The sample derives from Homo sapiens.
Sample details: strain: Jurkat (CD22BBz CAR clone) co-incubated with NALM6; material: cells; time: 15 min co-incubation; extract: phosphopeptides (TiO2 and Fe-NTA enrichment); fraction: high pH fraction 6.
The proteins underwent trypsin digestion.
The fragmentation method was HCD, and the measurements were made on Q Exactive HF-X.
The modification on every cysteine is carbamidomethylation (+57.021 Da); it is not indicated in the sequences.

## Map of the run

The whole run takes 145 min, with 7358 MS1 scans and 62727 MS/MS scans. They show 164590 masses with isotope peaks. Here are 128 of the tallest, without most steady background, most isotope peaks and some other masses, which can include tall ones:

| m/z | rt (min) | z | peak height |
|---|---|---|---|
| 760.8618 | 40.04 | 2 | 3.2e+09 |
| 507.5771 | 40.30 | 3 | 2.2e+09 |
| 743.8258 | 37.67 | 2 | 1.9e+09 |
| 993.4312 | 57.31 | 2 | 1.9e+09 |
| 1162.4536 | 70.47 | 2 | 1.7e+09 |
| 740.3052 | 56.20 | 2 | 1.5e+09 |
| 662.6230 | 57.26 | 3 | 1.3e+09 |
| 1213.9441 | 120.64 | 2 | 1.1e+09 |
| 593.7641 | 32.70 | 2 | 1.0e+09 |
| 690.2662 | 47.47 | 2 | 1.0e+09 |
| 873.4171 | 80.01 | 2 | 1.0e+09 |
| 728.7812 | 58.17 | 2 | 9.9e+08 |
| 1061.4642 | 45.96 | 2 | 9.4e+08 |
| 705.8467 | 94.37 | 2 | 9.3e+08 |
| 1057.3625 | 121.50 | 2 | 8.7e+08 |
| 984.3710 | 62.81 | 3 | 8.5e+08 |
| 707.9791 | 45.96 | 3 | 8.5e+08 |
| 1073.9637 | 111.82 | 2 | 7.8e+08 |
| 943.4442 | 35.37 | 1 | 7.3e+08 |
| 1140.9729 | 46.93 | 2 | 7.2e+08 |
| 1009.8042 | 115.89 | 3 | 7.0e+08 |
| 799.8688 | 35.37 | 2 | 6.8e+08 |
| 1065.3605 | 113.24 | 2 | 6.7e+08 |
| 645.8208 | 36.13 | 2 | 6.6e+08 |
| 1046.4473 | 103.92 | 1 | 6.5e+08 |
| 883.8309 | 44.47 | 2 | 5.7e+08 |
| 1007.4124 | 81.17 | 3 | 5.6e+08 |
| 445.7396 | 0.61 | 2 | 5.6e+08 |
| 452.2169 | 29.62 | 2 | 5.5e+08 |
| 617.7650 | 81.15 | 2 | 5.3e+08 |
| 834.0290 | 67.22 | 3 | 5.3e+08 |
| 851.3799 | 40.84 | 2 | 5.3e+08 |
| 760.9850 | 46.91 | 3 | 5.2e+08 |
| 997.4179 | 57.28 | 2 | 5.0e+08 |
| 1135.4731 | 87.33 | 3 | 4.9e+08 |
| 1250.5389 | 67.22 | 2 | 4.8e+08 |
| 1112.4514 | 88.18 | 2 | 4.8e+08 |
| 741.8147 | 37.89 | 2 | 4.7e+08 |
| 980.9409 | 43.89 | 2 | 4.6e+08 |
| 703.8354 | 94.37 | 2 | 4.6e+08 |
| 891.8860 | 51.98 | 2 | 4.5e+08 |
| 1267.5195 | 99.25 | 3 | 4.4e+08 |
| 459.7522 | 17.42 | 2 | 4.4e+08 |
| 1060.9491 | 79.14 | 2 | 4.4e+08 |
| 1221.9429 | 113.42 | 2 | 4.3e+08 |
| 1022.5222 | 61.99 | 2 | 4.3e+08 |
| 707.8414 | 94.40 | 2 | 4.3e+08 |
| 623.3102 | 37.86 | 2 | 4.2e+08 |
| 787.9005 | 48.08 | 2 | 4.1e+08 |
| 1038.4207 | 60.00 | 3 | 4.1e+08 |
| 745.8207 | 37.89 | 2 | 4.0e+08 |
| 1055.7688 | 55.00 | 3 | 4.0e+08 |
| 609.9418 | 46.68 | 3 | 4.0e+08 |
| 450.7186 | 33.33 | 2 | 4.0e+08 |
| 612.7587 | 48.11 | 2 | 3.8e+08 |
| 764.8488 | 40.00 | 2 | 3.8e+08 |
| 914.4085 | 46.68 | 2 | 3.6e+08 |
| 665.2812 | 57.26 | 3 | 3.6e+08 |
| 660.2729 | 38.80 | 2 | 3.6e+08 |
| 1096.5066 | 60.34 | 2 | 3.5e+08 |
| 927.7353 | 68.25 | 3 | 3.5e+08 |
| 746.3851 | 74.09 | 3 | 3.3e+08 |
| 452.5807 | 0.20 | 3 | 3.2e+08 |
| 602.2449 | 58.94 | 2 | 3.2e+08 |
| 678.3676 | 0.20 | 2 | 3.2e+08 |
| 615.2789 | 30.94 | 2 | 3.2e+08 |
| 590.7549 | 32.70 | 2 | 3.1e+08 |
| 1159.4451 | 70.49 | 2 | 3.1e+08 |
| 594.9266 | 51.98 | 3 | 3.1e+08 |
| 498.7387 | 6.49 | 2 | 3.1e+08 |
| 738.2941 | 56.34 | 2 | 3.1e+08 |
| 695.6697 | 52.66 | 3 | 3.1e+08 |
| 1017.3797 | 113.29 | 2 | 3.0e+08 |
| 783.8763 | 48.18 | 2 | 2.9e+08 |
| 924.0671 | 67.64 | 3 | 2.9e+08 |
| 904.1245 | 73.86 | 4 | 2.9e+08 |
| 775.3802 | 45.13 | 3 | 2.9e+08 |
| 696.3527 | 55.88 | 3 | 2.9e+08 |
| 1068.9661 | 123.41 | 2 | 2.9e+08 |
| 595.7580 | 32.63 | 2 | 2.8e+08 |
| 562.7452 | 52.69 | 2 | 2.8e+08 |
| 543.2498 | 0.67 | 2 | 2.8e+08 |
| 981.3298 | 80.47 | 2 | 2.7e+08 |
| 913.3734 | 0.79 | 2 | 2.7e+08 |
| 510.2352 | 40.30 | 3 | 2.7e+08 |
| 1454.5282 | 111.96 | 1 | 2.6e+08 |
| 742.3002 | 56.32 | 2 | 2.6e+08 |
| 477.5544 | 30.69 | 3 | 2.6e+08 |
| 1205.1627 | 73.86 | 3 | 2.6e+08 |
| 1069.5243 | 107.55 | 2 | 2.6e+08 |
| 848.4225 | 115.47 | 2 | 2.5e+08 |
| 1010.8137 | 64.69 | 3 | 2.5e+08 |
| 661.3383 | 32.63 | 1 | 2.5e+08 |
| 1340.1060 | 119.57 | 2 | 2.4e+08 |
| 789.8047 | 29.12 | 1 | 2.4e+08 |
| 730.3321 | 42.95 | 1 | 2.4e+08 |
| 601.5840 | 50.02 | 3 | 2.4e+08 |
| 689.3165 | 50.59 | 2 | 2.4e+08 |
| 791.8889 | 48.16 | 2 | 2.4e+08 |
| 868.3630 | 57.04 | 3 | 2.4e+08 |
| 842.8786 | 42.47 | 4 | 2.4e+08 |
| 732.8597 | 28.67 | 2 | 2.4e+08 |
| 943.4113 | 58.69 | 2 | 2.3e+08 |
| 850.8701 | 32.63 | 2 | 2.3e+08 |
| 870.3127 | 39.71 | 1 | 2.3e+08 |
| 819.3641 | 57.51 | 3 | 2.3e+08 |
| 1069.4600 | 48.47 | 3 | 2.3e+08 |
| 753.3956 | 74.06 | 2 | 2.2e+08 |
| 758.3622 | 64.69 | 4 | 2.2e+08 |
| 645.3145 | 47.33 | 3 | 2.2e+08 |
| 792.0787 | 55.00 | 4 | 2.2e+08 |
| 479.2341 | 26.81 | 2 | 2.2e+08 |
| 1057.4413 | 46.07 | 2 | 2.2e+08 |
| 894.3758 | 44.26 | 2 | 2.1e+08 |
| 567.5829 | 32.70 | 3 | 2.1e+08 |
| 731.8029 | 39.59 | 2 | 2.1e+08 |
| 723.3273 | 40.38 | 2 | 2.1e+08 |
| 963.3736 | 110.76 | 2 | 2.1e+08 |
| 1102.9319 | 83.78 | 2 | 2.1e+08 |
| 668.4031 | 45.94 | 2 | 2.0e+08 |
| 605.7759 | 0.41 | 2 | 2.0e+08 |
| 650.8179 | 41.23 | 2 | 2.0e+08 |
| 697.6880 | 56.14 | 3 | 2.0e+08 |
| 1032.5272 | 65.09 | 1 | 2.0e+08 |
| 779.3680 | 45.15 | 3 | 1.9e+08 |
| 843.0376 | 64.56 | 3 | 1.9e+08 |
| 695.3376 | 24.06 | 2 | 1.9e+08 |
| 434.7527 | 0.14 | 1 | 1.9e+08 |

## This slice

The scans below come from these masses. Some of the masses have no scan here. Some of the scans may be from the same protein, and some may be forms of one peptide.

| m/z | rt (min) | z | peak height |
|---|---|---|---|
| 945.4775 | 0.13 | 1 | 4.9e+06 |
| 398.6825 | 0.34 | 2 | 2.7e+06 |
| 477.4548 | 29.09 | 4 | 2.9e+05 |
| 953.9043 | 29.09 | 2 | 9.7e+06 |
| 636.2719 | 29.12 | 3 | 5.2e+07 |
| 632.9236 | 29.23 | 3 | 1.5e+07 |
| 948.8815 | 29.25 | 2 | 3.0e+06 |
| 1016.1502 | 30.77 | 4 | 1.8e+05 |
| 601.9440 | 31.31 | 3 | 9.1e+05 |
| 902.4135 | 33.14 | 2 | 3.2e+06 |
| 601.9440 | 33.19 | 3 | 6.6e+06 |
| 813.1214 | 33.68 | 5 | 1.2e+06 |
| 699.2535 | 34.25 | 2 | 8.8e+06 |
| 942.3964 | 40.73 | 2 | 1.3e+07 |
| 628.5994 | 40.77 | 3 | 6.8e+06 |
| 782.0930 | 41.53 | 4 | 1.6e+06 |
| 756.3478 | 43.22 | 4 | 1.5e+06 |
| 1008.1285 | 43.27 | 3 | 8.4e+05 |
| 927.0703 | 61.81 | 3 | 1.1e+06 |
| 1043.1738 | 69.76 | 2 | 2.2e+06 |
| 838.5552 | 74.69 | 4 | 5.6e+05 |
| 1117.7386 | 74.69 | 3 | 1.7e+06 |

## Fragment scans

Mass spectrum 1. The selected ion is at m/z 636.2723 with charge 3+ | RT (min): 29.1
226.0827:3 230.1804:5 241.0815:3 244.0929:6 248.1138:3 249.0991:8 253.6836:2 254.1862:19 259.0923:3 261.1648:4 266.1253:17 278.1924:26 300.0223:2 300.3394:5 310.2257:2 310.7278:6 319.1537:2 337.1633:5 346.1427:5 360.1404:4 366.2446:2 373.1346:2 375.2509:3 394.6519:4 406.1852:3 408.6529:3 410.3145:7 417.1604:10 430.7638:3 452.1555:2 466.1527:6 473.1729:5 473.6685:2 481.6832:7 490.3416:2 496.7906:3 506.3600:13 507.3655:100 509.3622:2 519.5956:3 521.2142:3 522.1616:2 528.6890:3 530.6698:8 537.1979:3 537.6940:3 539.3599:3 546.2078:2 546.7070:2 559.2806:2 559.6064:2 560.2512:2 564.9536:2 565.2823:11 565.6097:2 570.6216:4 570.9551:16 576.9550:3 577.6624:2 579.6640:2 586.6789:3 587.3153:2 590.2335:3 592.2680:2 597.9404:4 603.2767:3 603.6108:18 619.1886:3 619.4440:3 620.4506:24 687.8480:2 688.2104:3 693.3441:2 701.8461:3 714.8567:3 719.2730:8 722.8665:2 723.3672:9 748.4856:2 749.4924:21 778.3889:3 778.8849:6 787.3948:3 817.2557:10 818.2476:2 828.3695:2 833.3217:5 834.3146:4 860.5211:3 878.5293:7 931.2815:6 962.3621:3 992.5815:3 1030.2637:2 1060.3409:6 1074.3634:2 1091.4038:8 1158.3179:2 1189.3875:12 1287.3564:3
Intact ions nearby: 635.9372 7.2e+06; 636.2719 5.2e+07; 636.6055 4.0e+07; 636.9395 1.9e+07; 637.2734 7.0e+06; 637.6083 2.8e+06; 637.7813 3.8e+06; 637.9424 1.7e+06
Marked peaks: 278.1924 y2; 410.3145 y3; 507.3655 y4; 254.1862 y4^2+; 620.4506 y5; 310.7278 y5^2+; 749.4924 y6; 375.2509 y6^2+; 878.5293 y7; 992.5815 y8; 496.7906 y8^2+; 266.1253 b2; 337.1633 b3; 619.1886 b5; 1158.3179 b9; 579.6640 b9^2+; 1287.3564 b10; 261.1648 y2-17; 490.3416 y4-17; 366.2446 y6-18^2+; 860.5211 y7-18; 430.7638 y7-18^2+; 248.1138 b2-18; 249.0991 b2-17; 319.1537 b3-18; 406.1852 b4-98; 521.2142 b5-98; 688.2104 b6-98; 817.2557 b7-98; 466.1527 b8-98^2+; 1060.3409 b9-98; 530.6698 b9-98^2+; 1189.3875 b10-98; 603.6108 parent-98^3+; 226.0827 internal EN-18; 230.1804 internal PK(+4.03); 241.0815 internal EE-18; 244.0929 internal EN; 259.0923 internal EE; 373.1346 internal ENE
ID: HQAS(+79.97)DS(+79.97)ENEELPK(+4.03)PR(+6.02) (confidence 99%)
From: Protein IWS1 homolog (IWS1, Q96ST2)

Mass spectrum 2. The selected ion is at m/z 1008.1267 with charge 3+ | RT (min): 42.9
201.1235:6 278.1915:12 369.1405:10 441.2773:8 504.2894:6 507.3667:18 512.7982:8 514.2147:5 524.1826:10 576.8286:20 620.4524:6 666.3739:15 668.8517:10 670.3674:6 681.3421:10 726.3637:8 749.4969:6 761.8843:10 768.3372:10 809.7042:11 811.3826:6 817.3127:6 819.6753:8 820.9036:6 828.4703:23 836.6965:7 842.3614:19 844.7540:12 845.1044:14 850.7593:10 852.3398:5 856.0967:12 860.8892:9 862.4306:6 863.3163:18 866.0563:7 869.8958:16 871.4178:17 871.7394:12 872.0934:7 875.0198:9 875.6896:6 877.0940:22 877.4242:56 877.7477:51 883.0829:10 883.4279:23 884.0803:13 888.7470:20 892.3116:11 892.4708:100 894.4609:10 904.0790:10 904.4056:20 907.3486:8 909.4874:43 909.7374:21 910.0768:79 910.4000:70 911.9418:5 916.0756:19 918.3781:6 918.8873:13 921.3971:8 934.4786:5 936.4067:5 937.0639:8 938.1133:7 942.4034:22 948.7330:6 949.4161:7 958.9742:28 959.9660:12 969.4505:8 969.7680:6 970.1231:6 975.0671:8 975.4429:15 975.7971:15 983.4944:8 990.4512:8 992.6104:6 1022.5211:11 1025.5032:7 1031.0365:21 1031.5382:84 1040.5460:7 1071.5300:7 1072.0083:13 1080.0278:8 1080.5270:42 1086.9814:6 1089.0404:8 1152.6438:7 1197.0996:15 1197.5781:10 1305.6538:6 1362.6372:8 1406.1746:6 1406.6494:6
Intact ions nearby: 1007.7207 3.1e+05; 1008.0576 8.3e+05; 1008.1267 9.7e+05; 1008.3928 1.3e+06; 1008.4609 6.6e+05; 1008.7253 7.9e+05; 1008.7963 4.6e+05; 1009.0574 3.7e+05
Marked peaks: 278.1915 y2; 507.3667 y4; 620.4524 y5; 749.4969 y6; 1080.5270 y18^2+; 201.1235 b2; 863.3163 b8; 1305.6538 y11-18; 934.4786 y16-98^2+; 1031.5382 y18-98^2+; 1071.5300 y18-18^2+; 1072.0083 y18-17^2+; 1089.0404 y19-98^2+; 1197.0996 y21-98^2+; 1362.6372 y24-98^2+; 1406.1746 y25-98^2+; 514.2147 b5-18
ID: ISDSESEDPPR(+6.02)NQAS(+79.97)DSENEELPK(+4.03)PR(+6.02) (confidence 50%); else ISDSESEDPPR(+6.02)NQASDS(+79.97)ENEELPK(+4.03)PR(+6.02) (confidence 40%)
The peaks do not settle the modification site.
From: Protein IWS1 homolog (IWS1, Q96ST2)

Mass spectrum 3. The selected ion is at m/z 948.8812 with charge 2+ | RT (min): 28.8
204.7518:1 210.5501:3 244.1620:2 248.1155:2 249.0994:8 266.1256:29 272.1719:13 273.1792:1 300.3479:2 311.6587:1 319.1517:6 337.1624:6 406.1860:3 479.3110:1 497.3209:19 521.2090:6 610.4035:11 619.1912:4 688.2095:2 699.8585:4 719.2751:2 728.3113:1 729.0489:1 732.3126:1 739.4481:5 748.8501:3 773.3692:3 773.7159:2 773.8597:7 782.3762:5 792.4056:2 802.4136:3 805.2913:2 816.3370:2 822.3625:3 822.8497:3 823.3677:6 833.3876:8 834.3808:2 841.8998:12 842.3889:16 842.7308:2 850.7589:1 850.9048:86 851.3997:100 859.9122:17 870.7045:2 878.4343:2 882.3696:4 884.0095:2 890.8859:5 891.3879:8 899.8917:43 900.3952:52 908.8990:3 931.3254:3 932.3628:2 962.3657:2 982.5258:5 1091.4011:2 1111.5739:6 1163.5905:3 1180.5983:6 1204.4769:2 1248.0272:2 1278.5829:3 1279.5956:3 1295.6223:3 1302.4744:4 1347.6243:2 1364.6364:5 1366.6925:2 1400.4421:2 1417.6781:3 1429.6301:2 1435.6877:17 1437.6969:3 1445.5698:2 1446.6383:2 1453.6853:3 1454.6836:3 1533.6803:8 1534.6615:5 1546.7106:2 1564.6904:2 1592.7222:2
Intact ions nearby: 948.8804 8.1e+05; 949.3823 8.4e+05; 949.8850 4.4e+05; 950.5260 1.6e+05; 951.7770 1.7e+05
Against scan 1, the neutral mass is about 10.05 Da lighter. The peaks in common include scan 1's b2, b3 and b5. Moved by the same mass: scan 1's y4 to 497.3209, y5 to 610.4035, y6 to 739.4481, y8 to 982.5258.
Marked peaks: 272.1719 y2; 497.3209 y4; 610.4035 y5; 739.4481 y6; 982.5258 y8; 1111.5739 y9; 1278.5829 y10; 266.1256 b2; 337.1624 b3; 619.1912 b5; 1400.4421 b11; 479.3110 y4-18; 1180.5983 y10-98; 1295.6223 y11-98; 248.1155 b2-18; 249.0994 b2-17; 319.1517 b3-18; 406.1860 b4-98; 521.2090 b5-98; 688.2095 b6-98; 1302.4744 b11-98; 899.8917 parent-98^2+; 900.3952 parent-98^2+ isotope; 1279.5956 y10 isotope
ID: HQAS(+79.97)DS(+79.97)ENEELPKPR (confidence 99%)
From: Protein IWS1 homolog (IWS1, Q96ST2)

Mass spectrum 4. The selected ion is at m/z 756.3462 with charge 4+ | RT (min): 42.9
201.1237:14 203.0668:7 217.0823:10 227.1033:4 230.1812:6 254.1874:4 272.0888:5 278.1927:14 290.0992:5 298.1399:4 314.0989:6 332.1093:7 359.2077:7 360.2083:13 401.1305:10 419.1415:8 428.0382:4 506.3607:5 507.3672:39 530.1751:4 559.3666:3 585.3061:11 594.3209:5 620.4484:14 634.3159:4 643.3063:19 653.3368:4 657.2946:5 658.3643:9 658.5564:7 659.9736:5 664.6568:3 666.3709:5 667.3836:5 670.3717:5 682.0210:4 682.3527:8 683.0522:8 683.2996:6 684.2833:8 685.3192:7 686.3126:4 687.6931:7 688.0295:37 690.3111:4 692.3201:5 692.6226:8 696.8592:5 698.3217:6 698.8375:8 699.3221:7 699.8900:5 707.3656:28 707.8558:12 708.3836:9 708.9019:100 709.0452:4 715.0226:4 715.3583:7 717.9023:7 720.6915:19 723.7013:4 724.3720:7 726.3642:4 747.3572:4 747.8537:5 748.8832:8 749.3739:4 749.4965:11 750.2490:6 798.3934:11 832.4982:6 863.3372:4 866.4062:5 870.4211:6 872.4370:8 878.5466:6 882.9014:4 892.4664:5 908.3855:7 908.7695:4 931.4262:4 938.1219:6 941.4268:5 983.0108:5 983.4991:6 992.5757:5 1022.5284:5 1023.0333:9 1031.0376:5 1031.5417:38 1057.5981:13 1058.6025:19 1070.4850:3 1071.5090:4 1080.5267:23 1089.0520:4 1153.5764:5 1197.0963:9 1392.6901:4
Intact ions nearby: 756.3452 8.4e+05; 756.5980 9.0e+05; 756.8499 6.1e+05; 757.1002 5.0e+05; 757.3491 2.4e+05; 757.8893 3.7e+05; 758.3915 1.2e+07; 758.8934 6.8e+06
Marked peaks: 278.1927 y2; 507.3672 y4; 254.1874 y4^2+; 620.4484 y5; 749.4965 y6; 878.5466 y7; 992.5757 y8; 1080.5267 y18^2+; 720.6915 y18^3+; 941.4268 y24^3+; 201.1237 b2; 863.3372 b8; 653.3368 y11-98^2+; 1392.6901 y12-98; 696.8592 y12-98^2+; 983.0108 y17-98^2+; 1031.5417 y18-98^2+; 1071.5090 y18-18^2+; 1089.0520 y19-98^2+; 1153.5764 y20-98^2+; 1197.0963 y21-98^2+; 298.1399 b3-18; 272.0888 internal SDS-18; 290.0992 internal SDS; 314.0989 internal DSE-18; 332.1093 internal DSE; 419.1415 internal SDSE; 670.3717 internal PPR(+6.02)NQA
ID: ISDSESEDPPR(+6.02)NQASDS(+79.97)ENEELPK(+4.03)PR(+6.02) (confidence 70%); else ISDSESEDPPR(+6.02)NQAS(+79.97)DSENEELPK(+4.03)PR(+6.02) (confidence 30%)
The peaks do not settle the modification site.
From: Protein IWS1 homolog (IWS1, Q96ST2)

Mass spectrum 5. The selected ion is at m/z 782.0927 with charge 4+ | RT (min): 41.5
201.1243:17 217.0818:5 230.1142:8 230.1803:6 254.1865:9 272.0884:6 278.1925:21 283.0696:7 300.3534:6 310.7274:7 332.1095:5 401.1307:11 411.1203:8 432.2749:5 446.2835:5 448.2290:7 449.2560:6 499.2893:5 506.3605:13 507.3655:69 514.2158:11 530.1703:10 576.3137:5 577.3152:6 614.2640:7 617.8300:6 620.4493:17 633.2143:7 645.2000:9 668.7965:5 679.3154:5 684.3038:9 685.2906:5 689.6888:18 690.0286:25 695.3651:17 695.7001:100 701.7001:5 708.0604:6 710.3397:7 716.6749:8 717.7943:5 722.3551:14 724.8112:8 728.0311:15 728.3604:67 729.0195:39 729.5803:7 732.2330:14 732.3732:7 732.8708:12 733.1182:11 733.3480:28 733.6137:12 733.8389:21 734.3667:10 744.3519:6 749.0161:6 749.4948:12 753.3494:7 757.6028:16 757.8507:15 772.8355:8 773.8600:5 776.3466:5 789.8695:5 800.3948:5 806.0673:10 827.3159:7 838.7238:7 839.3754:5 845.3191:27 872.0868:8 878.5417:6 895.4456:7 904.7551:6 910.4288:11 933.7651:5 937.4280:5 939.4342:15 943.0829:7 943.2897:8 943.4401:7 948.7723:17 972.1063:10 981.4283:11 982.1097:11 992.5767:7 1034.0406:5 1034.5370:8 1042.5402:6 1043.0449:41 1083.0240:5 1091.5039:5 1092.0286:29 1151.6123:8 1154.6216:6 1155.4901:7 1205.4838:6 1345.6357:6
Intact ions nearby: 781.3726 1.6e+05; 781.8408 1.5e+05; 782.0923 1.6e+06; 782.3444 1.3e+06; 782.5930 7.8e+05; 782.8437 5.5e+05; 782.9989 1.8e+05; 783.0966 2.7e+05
Marked peaks: 278.1925 y2; 507.3655 y4; 254.1865 y4^2+; 620.4493 y5; 310.7274 y5^2+; 749.4948 y6; 878.5417 y7; 992.5767 y8; 1092.0286 y18^2+; 728.3604 y18^3+; 838.7238 y21^3+; 201.1243 b2; 943.2897 b8; 732.3732 y13-98^2+; 772.8355 y13-17^2+; 1043.0449 y18-98^2+; 1083.0240 y18-18^2+; 514.2158 b5-98; 845.3191 b8-98; 733.8389 b13-98^2+; 757.6028 parent-98^4+; 332.1095 internal SED; 732.8708 y13-98^2+ isotope; 757.8507 parent-98^4+ isotope
ID: ISDS(+79.97)ESEDPPR(+6.02)HQAS(+79.97)DSENEELPK(+4.03)PR(+6.02) (confidence 35%); else ISDSES(+79.97)EDPPR(+6.02)HQAS(+79.97)DSENEELPK(+4.03)PR(+6.02) (confidence 25%); else ISDS(+79.97)ESEDPPR(+6.02)HQASDS(+79.97)ENEELPK(+4.03)PR(+6.02) (confidence 15%); else ISDSES(+79.97)EDPPR(+6.02)HQASDS(+79.97)ENEELPK(+4.03)PR(+6.02) (confidence 10%)
The peaks do not settle the modification site.
From: Protein IWS1 homolog (IWS1, Q96ST2)

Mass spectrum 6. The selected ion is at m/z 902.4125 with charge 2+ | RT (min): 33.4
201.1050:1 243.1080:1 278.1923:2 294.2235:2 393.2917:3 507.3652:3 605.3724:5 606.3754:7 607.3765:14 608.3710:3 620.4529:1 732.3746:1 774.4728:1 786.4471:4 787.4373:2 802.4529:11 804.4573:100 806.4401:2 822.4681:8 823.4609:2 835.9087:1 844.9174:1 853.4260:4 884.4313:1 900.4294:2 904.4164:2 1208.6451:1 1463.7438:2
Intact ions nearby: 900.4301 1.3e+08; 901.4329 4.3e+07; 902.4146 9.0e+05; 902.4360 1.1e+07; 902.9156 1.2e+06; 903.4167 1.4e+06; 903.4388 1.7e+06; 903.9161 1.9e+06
Marked peaks: 278.1923 y2; 507.3652 y4; 620.4529 y5; 1208.6451 y10; 243.1080 b2; 393.2917 y3-17; 1463.7438 y13-98; 732.3746 y13-98^2+; 853.4260 parent-98^2+
ID: NQAS(+79.97)DSENEELPK(+4.03)PR(+6.02) (confidence 80%); else NQASDS(+79.97)ENEELPK(+4.03)PR(+6.02) (confidence 10%)
The peaks do not settle the modification site.
From: Protein IWS1 homolog (IWS1, Q96ST2)

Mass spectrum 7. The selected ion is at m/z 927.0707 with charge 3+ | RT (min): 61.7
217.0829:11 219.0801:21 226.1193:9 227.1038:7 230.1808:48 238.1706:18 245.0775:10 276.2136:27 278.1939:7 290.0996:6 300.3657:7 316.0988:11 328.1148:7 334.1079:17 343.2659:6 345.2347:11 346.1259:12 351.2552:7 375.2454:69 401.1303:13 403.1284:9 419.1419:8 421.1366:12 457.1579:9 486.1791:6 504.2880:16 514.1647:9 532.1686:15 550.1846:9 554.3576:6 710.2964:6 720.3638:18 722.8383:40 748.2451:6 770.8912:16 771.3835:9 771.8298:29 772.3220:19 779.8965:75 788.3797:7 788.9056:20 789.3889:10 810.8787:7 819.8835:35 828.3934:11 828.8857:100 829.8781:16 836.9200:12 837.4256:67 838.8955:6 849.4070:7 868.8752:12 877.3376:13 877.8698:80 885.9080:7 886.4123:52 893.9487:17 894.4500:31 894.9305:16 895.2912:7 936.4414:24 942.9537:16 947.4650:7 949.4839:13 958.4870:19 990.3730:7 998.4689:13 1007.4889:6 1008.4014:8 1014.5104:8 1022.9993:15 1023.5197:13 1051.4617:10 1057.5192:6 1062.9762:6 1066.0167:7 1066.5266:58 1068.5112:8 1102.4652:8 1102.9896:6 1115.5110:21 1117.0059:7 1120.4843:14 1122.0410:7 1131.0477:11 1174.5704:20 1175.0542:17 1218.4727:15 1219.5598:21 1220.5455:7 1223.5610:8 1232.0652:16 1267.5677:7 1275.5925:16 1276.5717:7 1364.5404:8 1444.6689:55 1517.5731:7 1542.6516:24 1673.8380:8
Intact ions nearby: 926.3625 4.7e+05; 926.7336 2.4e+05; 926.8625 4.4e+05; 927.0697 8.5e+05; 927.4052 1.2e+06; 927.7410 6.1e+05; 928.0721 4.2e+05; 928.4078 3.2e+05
Marked peaks: 278.1939 y2; 375.2454 y3; 504.2880 y4; 720.3638 y6; 849.4070 y7; 936.4414 y8; 1051.4617 y9; 1218.4727 y10; 1542.6516 y13; 771.8298 y13^2+; 886.4123 y15^2+; 942.9537 y16^2+; 1007.4889 y17^2+; 1115.5110 y19^2+; 1223.5610 y21^2+; 219.0801 b2; 334.1079 b3; 421.1366 b4; 550.1846 b5; 895.2912 b8; 1008.4014 b9; 1120.4843 y10-98; 788.9056 y14-98^2+; 828.8857 y14-18^2+; 1673.8380 y15-98; 837.4256 y15-98^2+; 893.9487 y16-98^2+; 958.4870 y17-98^2+; 998.4689 y17-18^2+; 1022.9993 y18-98^2+; 1062.9762 y18-18^2+; 1066.5266 y19-98^2+; 1131.0477 y20-98^2+; 1174.5704 y21-98^2+; 1232.0652 y22-98^2+; 1275.5925 y23-98^2+; 316.0988 b3-18; 403.1284 b4-18; 532.1686 b5-18; 748.2451 b7-18; 990.3730 b9-18; 1219.5598 b11-18; 1220.5455 b11-17; 1444.6689 b13-18; 722.8383 b13-18^2+; 217.0829 internal SE; 226.1193 internal PQ; 227.1038 internal EP; 230.1808 internal PK(+4.03); 290.0996 internal SDS; 328.1148 internal ESE-18; 343.2659 internal LPK(+4.03); 346.1259 internal ESE; 419.1419 internal SDSE; 554.3576 internal PK(+4.03)PQV; 894.4500 y16-98^2+ isotope
ID: MSDSESEELPK(+4.03)PQVS(+79.97)DSESEEPPR(+6.02) (confidence 99%)
From: Protein IWS1 homolog (IWS1, Q96ST2)

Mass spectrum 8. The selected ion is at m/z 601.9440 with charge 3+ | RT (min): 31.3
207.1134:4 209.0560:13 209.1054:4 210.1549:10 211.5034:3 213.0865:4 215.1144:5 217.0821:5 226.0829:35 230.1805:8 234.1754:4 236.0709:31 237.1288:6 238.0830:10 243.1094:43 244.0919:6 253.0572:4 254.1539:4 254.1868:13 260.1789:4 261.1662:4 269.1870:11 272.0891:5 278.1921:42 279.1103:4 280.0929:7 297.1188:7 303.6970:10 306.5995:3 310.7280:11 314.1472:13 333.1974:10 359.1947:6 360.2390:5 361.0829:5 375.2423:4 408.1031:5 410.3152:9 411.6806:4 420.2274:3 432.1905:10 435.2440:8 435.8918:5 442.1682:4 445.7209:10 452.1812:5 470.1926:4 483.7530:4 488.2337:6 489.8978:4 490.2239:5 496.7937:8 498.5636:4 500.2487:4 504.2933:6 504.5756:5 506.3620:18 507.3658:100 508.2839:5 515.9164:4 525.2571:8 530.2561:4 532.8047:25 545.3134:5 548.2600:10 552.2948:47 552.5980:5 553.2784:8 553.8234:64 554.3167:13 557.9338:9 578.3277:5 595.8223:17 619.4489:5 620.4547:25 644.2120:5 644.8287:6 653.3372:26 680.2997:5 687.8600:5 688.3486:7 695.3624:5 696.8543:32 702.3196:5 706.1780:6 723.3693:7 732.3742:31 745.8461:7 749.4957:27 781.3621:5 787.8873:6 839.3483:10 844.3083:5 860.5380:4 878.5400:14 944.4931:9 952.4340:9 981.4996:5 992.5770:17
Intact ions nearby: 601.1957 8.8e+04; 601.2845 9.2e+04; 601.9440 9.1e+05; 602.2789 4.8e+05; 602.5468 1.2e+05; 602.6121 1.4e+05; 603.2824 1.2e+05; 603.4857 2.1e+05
Marked peaks: 278.1921 y2; 410.3152 y3; 507.3658 y4; 254.1868 y4^2+; 620.4547 y5; 310.7280 y5^2+; 749.4957 y6; 878.5400 y7; 992.5770 y8; 496.7937 y8^2+; 702.3196 y11^2+; 745.8461 y12^2+; 781.3621 y13^2+; 243.1094 b2; 314.1472 b3; 261.1662 y2-17; 860.5380 y7-18; 595.8223 y10-98^2+; 653.3372 y11-98^2+; 696.8543 y12-98^2+; 732.3742 y13-98^2+; 226.0829 b2-17; 297.1188 b3-17; 215.1144 a2; 230.1805 internal PK(+4.03); 244.0919 internal EN
ID: NQASDS(+79.97)ENEELPK(+4.03)PR(+6.02) (confidence 99%)
From: Protein IWS1 homolog (IWS1, Q96ST2)

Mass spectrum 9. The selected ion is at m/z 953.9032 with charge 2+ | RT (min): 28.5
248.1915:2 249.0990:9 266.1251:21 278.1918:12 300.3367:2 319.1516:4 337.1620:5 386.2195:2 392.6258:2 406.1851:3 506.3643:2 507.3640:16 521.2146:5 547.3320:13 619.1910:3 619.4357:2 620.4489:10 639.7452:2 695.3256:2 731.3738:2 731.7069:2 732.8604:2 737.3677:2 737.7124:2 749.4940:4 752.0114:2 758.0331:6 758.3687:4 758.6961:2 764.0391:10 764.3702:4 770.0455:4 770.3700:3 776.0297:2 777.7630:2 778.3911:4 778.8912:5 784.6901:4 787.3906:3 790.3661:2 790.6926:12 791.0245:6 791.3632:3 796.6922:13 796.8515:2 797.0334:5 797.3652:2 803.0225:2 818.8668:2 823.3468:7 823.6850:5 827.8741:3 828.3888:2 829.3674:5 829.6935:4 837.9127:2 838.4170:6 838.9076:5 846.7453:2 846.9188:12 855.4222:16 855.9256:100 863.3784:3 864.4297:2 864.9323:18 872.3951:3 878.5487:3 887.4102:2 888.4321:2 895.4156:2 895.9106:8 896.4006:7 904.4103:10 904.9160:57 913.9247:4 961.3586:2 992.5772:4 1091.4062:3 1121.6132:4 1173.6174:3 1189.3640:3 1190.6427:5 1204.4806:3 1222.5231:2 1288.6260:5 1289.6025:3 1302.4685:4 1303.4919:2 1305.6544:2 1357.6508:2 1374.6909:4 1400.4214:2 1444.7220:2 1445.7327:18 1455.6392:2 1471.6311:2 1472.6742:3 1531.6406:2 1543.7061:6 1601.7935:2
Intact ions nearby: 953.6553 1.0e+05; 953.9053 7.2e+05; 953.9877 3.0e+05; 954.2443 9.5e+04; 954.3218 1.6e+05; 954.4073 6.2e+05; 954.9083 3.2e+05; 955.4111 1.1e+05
The same neutral mass as scan 1, in a different charge state. Recurring here: that scan's b2, b3, b5, y2, y4, y5, y6 and y8.
Marked peaks: 278.1918 y2; 507.3640 y4; 620.4489 y5; 749.4940 y6; 992.5772 y8; 1121.6132 y9; 1288.6260 y10; 266.1251 b2; 337.1620 b3; 619.1910 b5; 1400.4214 b11; 1190.6427 y10-98; 1305.6544 y11-98; 1472.6742 y12-98; 1543.7061 y13-98; 249.0990 b2-17; 319.1516 b3-18; 406.1851 b4-98; 521.2146 b5-98; 1189.3640 b10-98; 1302.4685 b11-98; 1531.6406 b13-98; 904.9160 parent-98^2+
ID: HQAS(+79.97)DS(+79.97)ENEELPK(+4.03)PR(+6.02) (confidence 99%)
From: Protein IWS1 homolog (IWS1, Q96ST2)

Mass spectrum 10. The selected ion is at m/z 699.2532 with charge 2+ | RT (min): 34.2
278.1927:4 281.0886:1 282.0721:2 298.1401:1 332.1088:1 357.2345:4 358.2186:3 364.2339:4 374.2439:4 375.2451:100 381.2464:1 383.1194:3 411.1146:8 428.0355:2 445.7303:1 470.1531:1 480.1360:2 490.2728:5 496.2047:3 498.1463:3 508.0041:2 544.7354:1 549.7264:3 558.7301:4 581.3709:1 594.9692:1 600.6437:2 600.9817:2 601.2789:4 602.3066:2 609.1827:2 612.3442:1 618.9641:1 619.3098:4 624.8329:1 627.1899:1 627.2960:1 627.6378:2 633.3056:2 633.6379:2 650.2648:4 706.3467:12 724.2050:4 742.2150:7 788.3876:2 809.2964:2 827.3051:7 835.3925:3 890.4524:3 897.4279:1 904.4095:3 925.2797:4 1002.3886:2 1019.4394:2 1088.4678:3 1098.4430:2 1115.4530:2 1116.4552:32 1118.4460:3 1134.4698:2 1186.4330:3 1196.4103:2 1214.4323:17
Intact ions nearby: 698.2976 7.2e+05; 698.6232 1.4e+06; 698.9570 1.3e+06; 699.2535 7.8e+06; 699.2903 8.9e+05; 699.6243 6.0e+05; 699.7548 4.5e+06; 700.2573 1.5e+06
Marked peaks: 278.1927 y2; 375.2451 y3; 490.2728 y4; 619.3098 y5; 706.3467 y6; 835.3925 y7; 1002.3886 y8; 281.0886 b2; 357.2345 y3-18; 358.2186 y3-17; 904.4095 y8-98; 1019.4394 y9-98; 1186.4330 y10-98; 298.1401 b3-98; 925.2797 b8-98; 650.2648 parent-98^2+; 332.1088 internal SED
ID: IS(+79.97)DS(+79.97)ESEDPPR(+6.02) (confidence 99%)
From: Protein IWS1 homolog (IWS1, Q96ST2)

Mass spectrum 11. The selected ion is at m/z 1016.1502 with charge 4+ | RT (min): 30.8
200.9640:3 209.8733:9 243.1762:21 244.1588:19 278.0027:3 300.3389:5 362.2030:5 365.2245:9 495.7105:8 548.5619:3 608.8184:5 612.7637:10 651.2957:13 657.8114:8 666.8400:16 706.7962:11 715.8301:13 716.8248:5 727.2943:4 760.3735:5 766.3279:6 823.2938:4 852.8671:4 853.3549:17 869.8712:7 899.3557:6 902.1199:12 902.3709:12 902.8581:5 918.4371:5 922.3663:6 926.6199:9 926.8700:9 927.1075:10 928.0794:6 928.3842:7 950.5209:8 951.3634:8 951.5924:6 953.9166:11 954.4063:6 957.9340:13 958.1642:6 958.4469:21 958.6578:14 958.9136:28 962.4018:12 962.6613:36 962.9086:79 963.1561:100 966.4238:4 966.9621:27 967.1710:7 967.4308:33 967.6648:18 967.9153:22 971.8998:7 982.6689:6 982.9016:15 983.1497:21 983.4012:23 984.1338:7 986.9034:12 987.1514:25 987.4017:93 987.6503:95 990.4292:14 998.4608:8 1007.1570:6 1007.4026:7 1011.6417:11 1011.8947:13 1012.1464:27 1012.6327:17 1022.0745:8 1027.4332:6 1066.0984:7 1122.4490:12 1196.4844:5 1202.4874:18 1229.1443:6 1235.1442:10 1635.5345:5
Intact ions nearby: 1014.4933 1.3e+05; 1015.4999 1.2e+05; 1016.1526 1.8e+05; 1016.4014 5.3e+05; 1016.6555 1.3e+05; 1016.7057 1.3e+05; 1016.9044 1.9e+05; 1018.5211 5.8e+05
Marked peaks: 651.2957 y5; 766.3279 y6; 853.3549 y7; 990.4292 y8; 495.7105 y8^2+; 612.7637 y10^2+; 727.2943 y12^2+; 971.8998 y16^2+; 1122.4490 y19^2+; 984.1338 y32^4+; 243.1762 b2-18; 244.1588 b2-17; 953.9166 b16-98^2+; 1011.6417 parent-18^4+; 1011.8947 parent-17^4+; 1012.1464 parent-17^4+ isotope
ID: QK(+4.03)PES(+79.97)DDDS(+79.97)DR(+6.02)ENK(+4.03)GEDTEMQNDSFHSDSHMDR(+6.02) (confidence 70%); else QK(+4.03)PESDDDS(+79.97)DR(+6.02)ENK(+4.03)GEDT(+79.97)EMQNDSFHSDSHMDR(+6.02) (confidence 15%); else QK(+4.03)PES(+79.97)DDDSDR(+6.02)ENK(+4.03)GEDT(+79.97)EMQNDSFHSDSHMDR(+6.02) (confidence 5%)
The peaks do not settle the modification site.
From: Protein IWS1 homolog (IWS1, Q96ST2)

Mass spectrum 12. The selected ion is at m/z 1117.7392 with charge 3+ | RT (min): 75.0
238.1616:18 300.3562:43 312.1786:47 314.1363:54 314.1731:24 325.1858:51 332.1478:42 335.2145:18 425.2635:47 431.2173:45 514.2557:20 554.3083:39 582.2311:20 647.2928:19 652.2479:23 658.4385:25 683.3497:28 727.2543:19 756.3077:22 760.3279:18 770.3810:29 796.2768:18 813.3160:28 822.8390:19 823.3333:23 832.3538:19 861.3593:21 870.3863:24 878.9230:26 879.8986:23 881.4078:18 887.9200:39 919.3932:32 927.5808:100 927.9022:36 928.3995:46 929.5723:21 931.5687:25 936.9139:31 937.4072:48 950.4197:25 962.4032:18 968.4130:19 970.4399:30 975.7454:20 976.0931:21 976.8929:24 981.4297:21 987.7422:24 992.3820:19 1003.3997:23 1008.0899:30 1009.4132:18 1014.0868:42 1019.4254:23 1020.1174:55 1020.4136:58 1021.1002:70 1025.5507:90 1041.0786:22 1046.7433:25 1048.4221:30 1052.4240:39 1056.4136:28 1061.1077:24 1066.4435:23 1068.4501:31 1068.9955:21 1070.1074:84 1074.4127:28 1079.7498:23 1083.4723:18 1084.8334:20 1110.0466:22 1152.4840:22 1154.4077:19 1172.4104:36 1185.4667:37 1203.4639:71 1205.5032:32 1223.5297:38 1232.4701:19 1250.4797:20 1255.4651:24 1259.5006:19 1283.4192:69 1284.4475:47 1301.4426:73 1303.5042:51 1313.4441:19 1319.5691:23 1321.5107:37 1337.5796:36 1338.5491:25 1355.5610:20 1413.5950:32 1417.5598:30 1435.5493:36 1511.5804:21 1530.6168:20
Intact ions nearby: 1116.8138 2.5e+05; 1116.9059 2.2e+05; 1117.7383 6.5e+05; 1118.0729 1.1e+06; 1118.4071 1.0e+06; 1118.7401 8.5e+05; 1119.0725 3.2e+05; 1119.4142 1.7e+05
Marked peaks: 312.1786 y2; 425.2635 y3; 554.3083 y4; 683.3497 y5; 332.1478 b3; 431.2173 b4; 647.2928 b6; 1172.4104 b10; 1301.4426 b11; 1511.5804 b13; 756.3077 b13^2+; 813.3160 b14^2+; 962.4032 b17^2+; 881.4078 y7-98; 1048.4221 y8-98; 582.2311 y9-98^2+; 976.8929 y16-98^2+; 314.1363 b3-18; 514.2557 b5-18; 796.2768 b7-18; 1074.4127 b10-98; 1154.4077 b10-18; 1203.4639 b11-98; 1283.4192 b11-18; 1413.5950 b13-98; 861.3593 b15-17^2+; 325.1858 internal PLN
ID: GHHVTDS(+79.97)ENDEPLNLNAS(+79.97)DS(+79.97)ES(+79.97)EELHR (confidence 85%); else GHHVT(+79.97)DSENDEPLNLNAS(+79.97)DS(+79.97)ES(+79.97)EELHR (confidence 10%)
The peaks do not settle the modification site.
From: Protein IWS1 homolog (IWS1, Q96ST2)

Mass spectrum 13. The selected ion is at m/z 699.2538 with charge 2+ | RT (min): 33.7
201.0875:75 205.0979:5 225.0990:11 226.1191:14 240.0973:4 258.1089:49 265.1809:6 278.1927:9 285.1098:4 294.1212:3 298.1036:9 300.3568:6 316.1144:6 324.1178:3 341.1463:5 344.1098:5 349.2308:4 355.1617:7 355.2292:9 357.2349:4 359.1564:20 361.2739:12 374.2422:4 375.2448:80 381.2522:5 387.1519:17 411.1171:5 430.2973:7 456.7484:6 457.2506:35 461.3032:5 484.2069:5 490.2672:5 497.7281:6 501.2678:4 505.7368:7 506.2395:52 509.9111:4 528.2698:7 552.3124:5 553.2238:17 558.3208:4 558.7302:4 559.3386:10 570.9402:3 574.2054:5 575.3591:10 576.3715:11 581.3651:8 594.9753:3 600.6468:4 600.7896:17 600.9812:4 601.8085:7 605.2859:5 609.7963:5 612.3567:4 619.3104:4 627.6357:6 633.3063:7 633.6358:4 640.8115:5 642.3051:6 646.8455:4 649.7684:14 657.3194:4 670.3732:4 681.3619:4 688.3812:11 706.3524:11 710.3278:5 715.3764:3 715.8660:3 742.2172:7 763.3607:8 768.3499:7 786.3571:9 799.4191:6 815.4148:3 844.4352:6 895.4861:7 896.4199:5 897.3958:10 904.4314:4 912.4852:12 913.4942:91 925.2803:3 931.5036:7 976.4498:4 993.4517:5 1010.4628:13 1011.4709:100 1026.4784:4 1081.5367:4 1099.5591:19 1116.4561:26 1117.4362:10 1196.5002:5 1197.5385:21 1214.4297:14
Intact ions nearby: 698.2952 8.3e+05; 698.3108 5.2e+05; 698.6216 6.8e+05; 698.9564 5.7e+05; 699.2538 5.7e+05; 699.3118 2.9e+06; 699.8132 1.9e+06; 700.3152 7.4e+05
Same precursor as scan 10 and at about the same time. The peaks in common include scan 10's y2, y3, y4, y5 and y6.
Marked peaks: 278.1927 y2; 375.2448 y3; 490.2672 y4; 619.3104 y5; 706.3524 y6; 1117.4362 y9; 357.2349 y3-18; 925.2803 b8-98
ID: IS(+79.97)DS(+79.97)ESEDPPR(+6.02) (confidence 55%); else IS(+79.97)DSES(+79.97)EDPPR(+6.02) (confidence 10%); else ISDS(+79.97)ES(+79.97)EDPPR(+6.02) (confidence 5%)
The peaks do not settle the modification site.
From: Protein IWS1 homolog (IWS1, Q96ST2), if the peptide is right

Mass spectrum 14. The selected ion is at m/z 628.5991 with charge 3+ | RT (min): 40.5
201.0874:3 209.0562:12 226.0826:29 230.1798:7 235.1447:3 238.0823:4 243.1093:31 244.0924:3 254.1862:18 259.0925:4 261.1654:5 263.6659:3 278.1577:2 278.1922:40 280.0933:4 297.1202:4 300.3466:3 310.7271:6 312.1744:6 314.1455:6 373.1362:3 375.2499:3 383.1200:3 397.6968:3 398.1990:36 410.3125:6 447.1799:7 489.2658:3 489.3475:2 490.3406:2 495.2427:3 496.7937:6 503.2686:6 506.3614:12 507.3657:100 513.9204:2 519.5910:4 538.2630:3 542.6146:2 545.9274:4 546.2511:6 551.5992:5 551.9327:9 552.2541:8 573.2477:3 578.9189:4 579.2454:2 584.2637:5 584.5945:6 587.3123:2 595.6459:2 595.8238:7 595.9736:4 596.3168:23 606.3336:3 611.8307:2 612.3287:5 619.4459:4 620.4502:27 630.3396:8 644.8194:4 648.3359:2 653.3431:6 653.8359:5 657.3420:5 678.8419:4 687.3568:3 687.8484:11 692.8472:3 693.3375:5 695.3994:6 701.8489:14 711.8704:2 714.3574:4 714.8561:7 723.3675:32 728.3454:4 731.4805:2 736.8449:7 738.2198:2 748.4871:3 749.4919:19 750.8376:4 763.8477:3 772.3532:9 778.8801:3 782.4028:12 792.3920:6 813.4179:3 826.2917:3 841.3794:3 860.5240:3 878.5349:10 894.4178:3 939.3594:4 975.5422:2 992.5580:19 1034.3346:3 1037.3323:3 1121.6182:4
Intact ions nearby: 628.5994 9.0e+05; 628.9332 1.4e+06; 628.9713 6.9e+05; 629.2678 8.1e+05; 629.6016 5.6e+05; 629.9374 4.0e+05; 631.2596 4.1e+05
Compared with scan 8, the neutral mass is about 79.97 Da heavier. Shared peaks include scan 8's y3, y4, y4^2+, y5, y5^2+, y6, y7 and y8^2+.
Marked peaks: 278.1922 y2; 410.3125 y3; 507.3657 y4; 254.1862 y4^2+; 620.4502 y5; 310.7271 y5^2+; 749.4919 y6; 375.2499 y6^2+; 878.5349 y7; 496.7937 y8^2+; 1121.6182 y9; 644.8194 y10^2+; 243.1093 b2; 314.1455 b3; 261.1654 y2-17; 490.3406 y4-17; 731.4805 y6-18; 860.5240 y7-18; 595.8238 y10-98^2+; 653.3431 y11-98^2+; 736.8449 y12-98^2+; 772.3532 y13-98^2+; 226.0826 b2-17; 297.1202 b3-17; 230.1798 internal PK(+4.03); 244.0924 internal EN; 259.0925 internal EE; 373.1362 internal ENE
ID: NQAS(+79.97)DS(+79.97)ENEELPK(+4.03)PR(+6.02) (confidence 99%)
From: Protein IWS1 homolog (IWS1, Q96ST2)

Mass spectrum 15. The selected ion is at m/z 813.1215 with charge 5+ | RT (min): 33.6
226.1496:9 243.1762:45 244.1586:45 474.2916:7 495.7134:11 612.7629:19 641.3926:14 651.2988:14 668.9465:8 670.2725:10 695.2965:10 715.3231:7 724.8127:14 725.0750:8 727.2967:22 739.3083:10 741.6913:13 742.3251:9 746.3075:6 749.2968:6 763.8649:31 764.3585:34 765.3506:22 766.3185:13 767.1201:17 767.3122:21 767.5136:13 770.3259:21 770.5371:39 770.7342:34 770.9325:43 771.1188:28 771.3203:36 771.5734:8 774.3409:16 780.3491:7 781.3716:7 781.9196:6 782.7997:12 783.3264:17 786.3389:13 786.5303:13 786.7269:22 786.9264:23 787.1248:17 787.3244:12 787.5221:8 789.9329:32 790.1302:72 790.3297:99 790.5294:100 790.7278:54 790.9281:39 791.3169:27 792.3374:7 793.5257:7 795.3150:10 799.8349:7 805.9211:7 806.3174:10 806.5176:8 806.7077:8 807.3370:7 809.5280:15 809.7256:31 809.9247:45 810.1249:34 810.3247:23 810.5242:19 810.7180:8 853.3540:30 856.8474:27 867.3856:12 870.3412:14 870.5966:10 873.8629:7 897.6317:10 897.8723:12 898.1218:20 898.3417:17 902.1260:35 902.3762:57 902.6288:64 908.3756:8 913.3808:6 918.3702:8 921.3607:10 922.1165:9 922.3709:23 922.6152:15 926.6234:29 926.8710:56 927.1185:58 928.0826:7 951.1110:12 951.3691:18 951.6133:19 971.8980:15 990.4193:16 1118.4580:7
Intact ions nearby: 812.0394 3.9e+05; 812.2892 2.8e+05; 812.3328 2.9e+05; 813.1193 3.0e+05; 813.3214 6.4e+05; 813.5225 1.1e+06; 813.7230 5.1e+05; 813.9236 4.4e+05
Marked peaks: 651.2988 y5; 766.3185 y6; 853.3540 y7; 990.4193 y8; 495.7134 y8^2+; 612.7629 y10^2+; 670.2725 y11^2+; 727.2967 y12^2+; 791.3169 y13^2+; 856.8474 y14^2+; 921.3607 y15^2+; 971.8980 y16^2+; 870.3412 b21^3+; 749.2968 y6-17; 782.7997 y13-17^2+; 243.1762 b2-18; 244.1586 b2-17; 793.5257 parent-98^5+; 809.5280 parent-18^5+; 809.7256 parent-17^5+; 809.9247 parent-17^5+ isotope; 810.1249 parent-17^5+ 2nd isotope; 810.3247 parent-17^5+ 3rd isotope
ID: QK(+4.03)PES(+79.97)DDDS(+79.97)DR(+6.02)ENK(+4.03)GEDTEMQNDSFHSDSHMDR(+6.02) (confidence 80%)
From: Protein IWS1 homolog (IWS1, Q96ST2), if the peptide is right

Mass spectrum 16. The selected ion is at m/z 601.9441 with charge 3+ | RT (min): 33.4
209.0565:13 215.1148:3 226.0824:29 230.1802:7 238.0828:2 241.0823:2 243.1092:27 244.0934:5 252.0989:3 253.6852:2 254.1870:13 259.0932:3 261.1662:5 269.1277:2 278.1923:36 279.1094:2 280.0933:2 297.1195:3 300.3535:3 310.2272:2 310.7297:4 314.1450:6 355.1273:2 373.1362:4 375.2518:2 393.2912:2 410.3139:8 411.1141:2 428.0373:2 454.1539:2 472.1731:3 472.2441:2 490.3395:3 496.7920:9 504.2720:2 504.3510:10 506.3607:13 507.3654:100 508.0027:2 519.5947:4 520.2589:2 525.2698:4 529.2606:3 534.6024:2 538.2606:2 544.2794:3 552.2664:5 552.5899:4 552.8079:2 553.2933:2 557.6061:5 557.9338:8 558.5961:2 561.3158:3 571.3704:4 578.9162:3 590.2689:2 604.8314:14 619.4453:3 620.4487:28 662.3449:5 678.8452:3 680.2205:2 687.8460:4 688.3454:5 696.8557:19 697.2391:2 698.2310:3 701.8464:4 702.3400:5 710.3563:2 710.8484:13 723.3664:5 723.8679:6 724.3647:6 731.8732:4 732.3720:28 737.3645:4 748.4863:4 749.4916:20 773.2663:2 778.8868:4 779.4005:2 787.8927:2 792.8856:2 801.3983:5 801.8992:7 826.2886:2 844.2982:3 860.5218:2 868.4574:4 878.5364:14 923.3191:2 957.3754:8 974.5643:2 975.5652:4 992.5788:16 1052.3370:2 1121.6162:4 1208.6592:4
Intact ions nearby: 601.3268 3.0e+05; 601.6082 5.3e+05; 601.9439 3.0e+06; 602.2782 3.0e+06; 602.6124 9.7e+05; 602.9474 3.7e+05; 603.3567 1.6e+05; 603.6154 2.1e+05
Same precursor as scan 8, but 2 min later. A modification may sit on another residue here, which would move the fragments between the two sites. Recurring here: that scan's y4, y4^2+, y5, y5^2+, y6, y7, y8 and y8^2+.
Marked peaks: 278.1923 y2; 410.3139 y3; 507.3654 y4; 254.1870 y4^2+; 620.4487 y5; 310.7297 y5^2+; 749.4916 y6; 375.2518 y6^2+; 878.5364 y7; 992.5788 y8; 496.7920 y8^2+; 1121.6162 y9; 561.3158 y9^2+; 1208.6592 y10; 604.8314 y10^2+; 662.3449 y11^2+; 243.1092 b2; 314.1450 b3; 261.1662 y2-17; 393.2912 y3-17; 490.3395 y4-17; 860.5218 y7-18; 974.5643 y8-18; 975.5652 y8-17; 552.8079 y9-17^2+; 696.8557 y12-98^2+; 732.3720 y13-98^2+; 226.0824 b2-17; 297.1195 b3-17; 215.1148 a2; 230.1802 internal PK(+4.03); 241.0823 internal EE-18; 244.0934 internal EN; 259.0932 internal EE; 355.1273 internal ENE-18; 373.1362 internal ENE
ID: NQAS(+79.97)DSENEELPK(+4.03)PR(+6.02) (confidence 99%)
From: Protein IWS1 homolog (IWS1, Q96ST2)

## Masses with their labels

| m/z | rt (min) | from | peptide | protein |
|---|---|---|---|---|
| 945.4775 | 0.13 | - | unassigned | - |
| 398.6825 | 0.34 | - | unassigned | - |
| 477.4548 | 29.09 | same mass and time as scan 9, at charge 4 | HQAS(+79.97)DS(+79.97)ENEELPK(+4.03)PR(+6.02) | IWS1 |
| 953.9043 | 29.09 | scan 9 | HQAS(+79.97)DS(+79.97)ENEELPK(+4.03)PR(+6.02) | IWS1 |
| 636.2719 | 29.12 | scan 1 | HQAS(+79.97)DS(+79.97)ENEELPK(+4.03)PR(+6.02) | IWS1 |
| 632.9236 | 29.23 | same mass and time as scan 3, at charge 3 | HQAS(+79.97)DS(+79.97)ENEELPKPR | IWS1 |
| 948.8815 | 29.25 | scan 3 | HQAS(+79.97)DS(+79.97)ENEELPKPR | IWS1 |
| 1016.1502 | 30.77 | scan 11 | QK(+4.03)PES(+79.97)DDDS(+79.97)DR(+6.02)ENK(+4.03)GEDTEMQNDSFHSDSHMDR(+6.02) (site uncertain) | IWS1 |
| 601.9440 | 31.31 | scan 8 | NQASDS(+79.97)ENEELPK(+4.03)PR(+6.02) | IWS1 |
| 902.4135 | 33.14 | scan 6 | NQAS(+79.97)DSENEELPK(+4.03)PR(+6.02) (site uncertain) | IWS1 |
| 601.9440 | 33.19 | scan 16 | NQAS(+79.97)DSENEELPK(+4.03)PR(+6.02) | IWS1 |
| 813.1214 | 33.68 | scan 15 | QK(+4.03)PES(+79.97)DDDS(+79.97)DR(+6.02)ENK(+4.03)GEDTEMQNDSFHSDSHMDR(+6.02) (uncertain) | IWS1, if the peptide is right |
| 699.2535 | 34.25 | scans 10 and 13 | IS(+79.97)DS(+79.97)ESEDPPR(+6.02) | IWS1 |
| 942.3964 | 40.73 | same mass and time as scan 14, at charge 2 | NQAS(+79.97)DS(+79.97)ENEELPK(+4.03)PR(+6.02) | IWS1 |
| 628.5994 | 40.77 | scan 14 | NQAS(+79.97)DS(+79.97)ENEELPK(+4.03)PR(+6.02) | IWS1 |
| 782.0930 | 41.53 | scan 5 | ISDS(+79.97)ESEDPPR(+6.02)HQAS(+79.97)DSENEELPK(+4.03)PR(+6.02) (site uncertain) | IWS1 |
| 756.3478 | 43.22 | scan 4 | ISDSESEDPPR(+6.02)NQASDS(+79.97)ENEELPK(+4.03)PR(+6.02) (site uncertain) | IWS1 |
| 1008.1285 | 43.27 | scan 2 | ISDSESEDPPR(+6.02)NQAS(+79.97)DSENEELPK(+4.03)PR(+6.02) (site uncertain) | IWS1 |
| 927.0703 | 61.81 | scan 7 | MSDSESEELPK(+4.03)PQVS(+79.97)DSESEEPPR(+6.02) | IWS1 |
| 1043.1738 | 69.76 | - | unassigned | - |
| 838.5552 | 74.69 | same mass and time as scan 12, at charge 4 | GHHVTDS(+79.97)ENDEPLNLNAS(+79.97)DS(+79.97)ES(+79.97)EELHR (site uncertain) | IWS1 |
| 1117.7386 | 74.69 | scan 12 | GHHVTDS(+79.97)ENDEPLNLNAS(+79.97)DS(+79.97)ES(+79.97)EELHR (site uncertain) | IWS1 |

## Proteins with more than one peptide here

- Scans 1, 2, 3, 4, 5, 6, 7, 8, 9, 10, 11, 12, 14 and 16: 8 peptides of Protein IWS1 homolog (IWS1, Q96ST2). These scans cover residues 63-89, 208-298 and 325-357 of its 819 residues. Scans 13 and 15 may belong here too.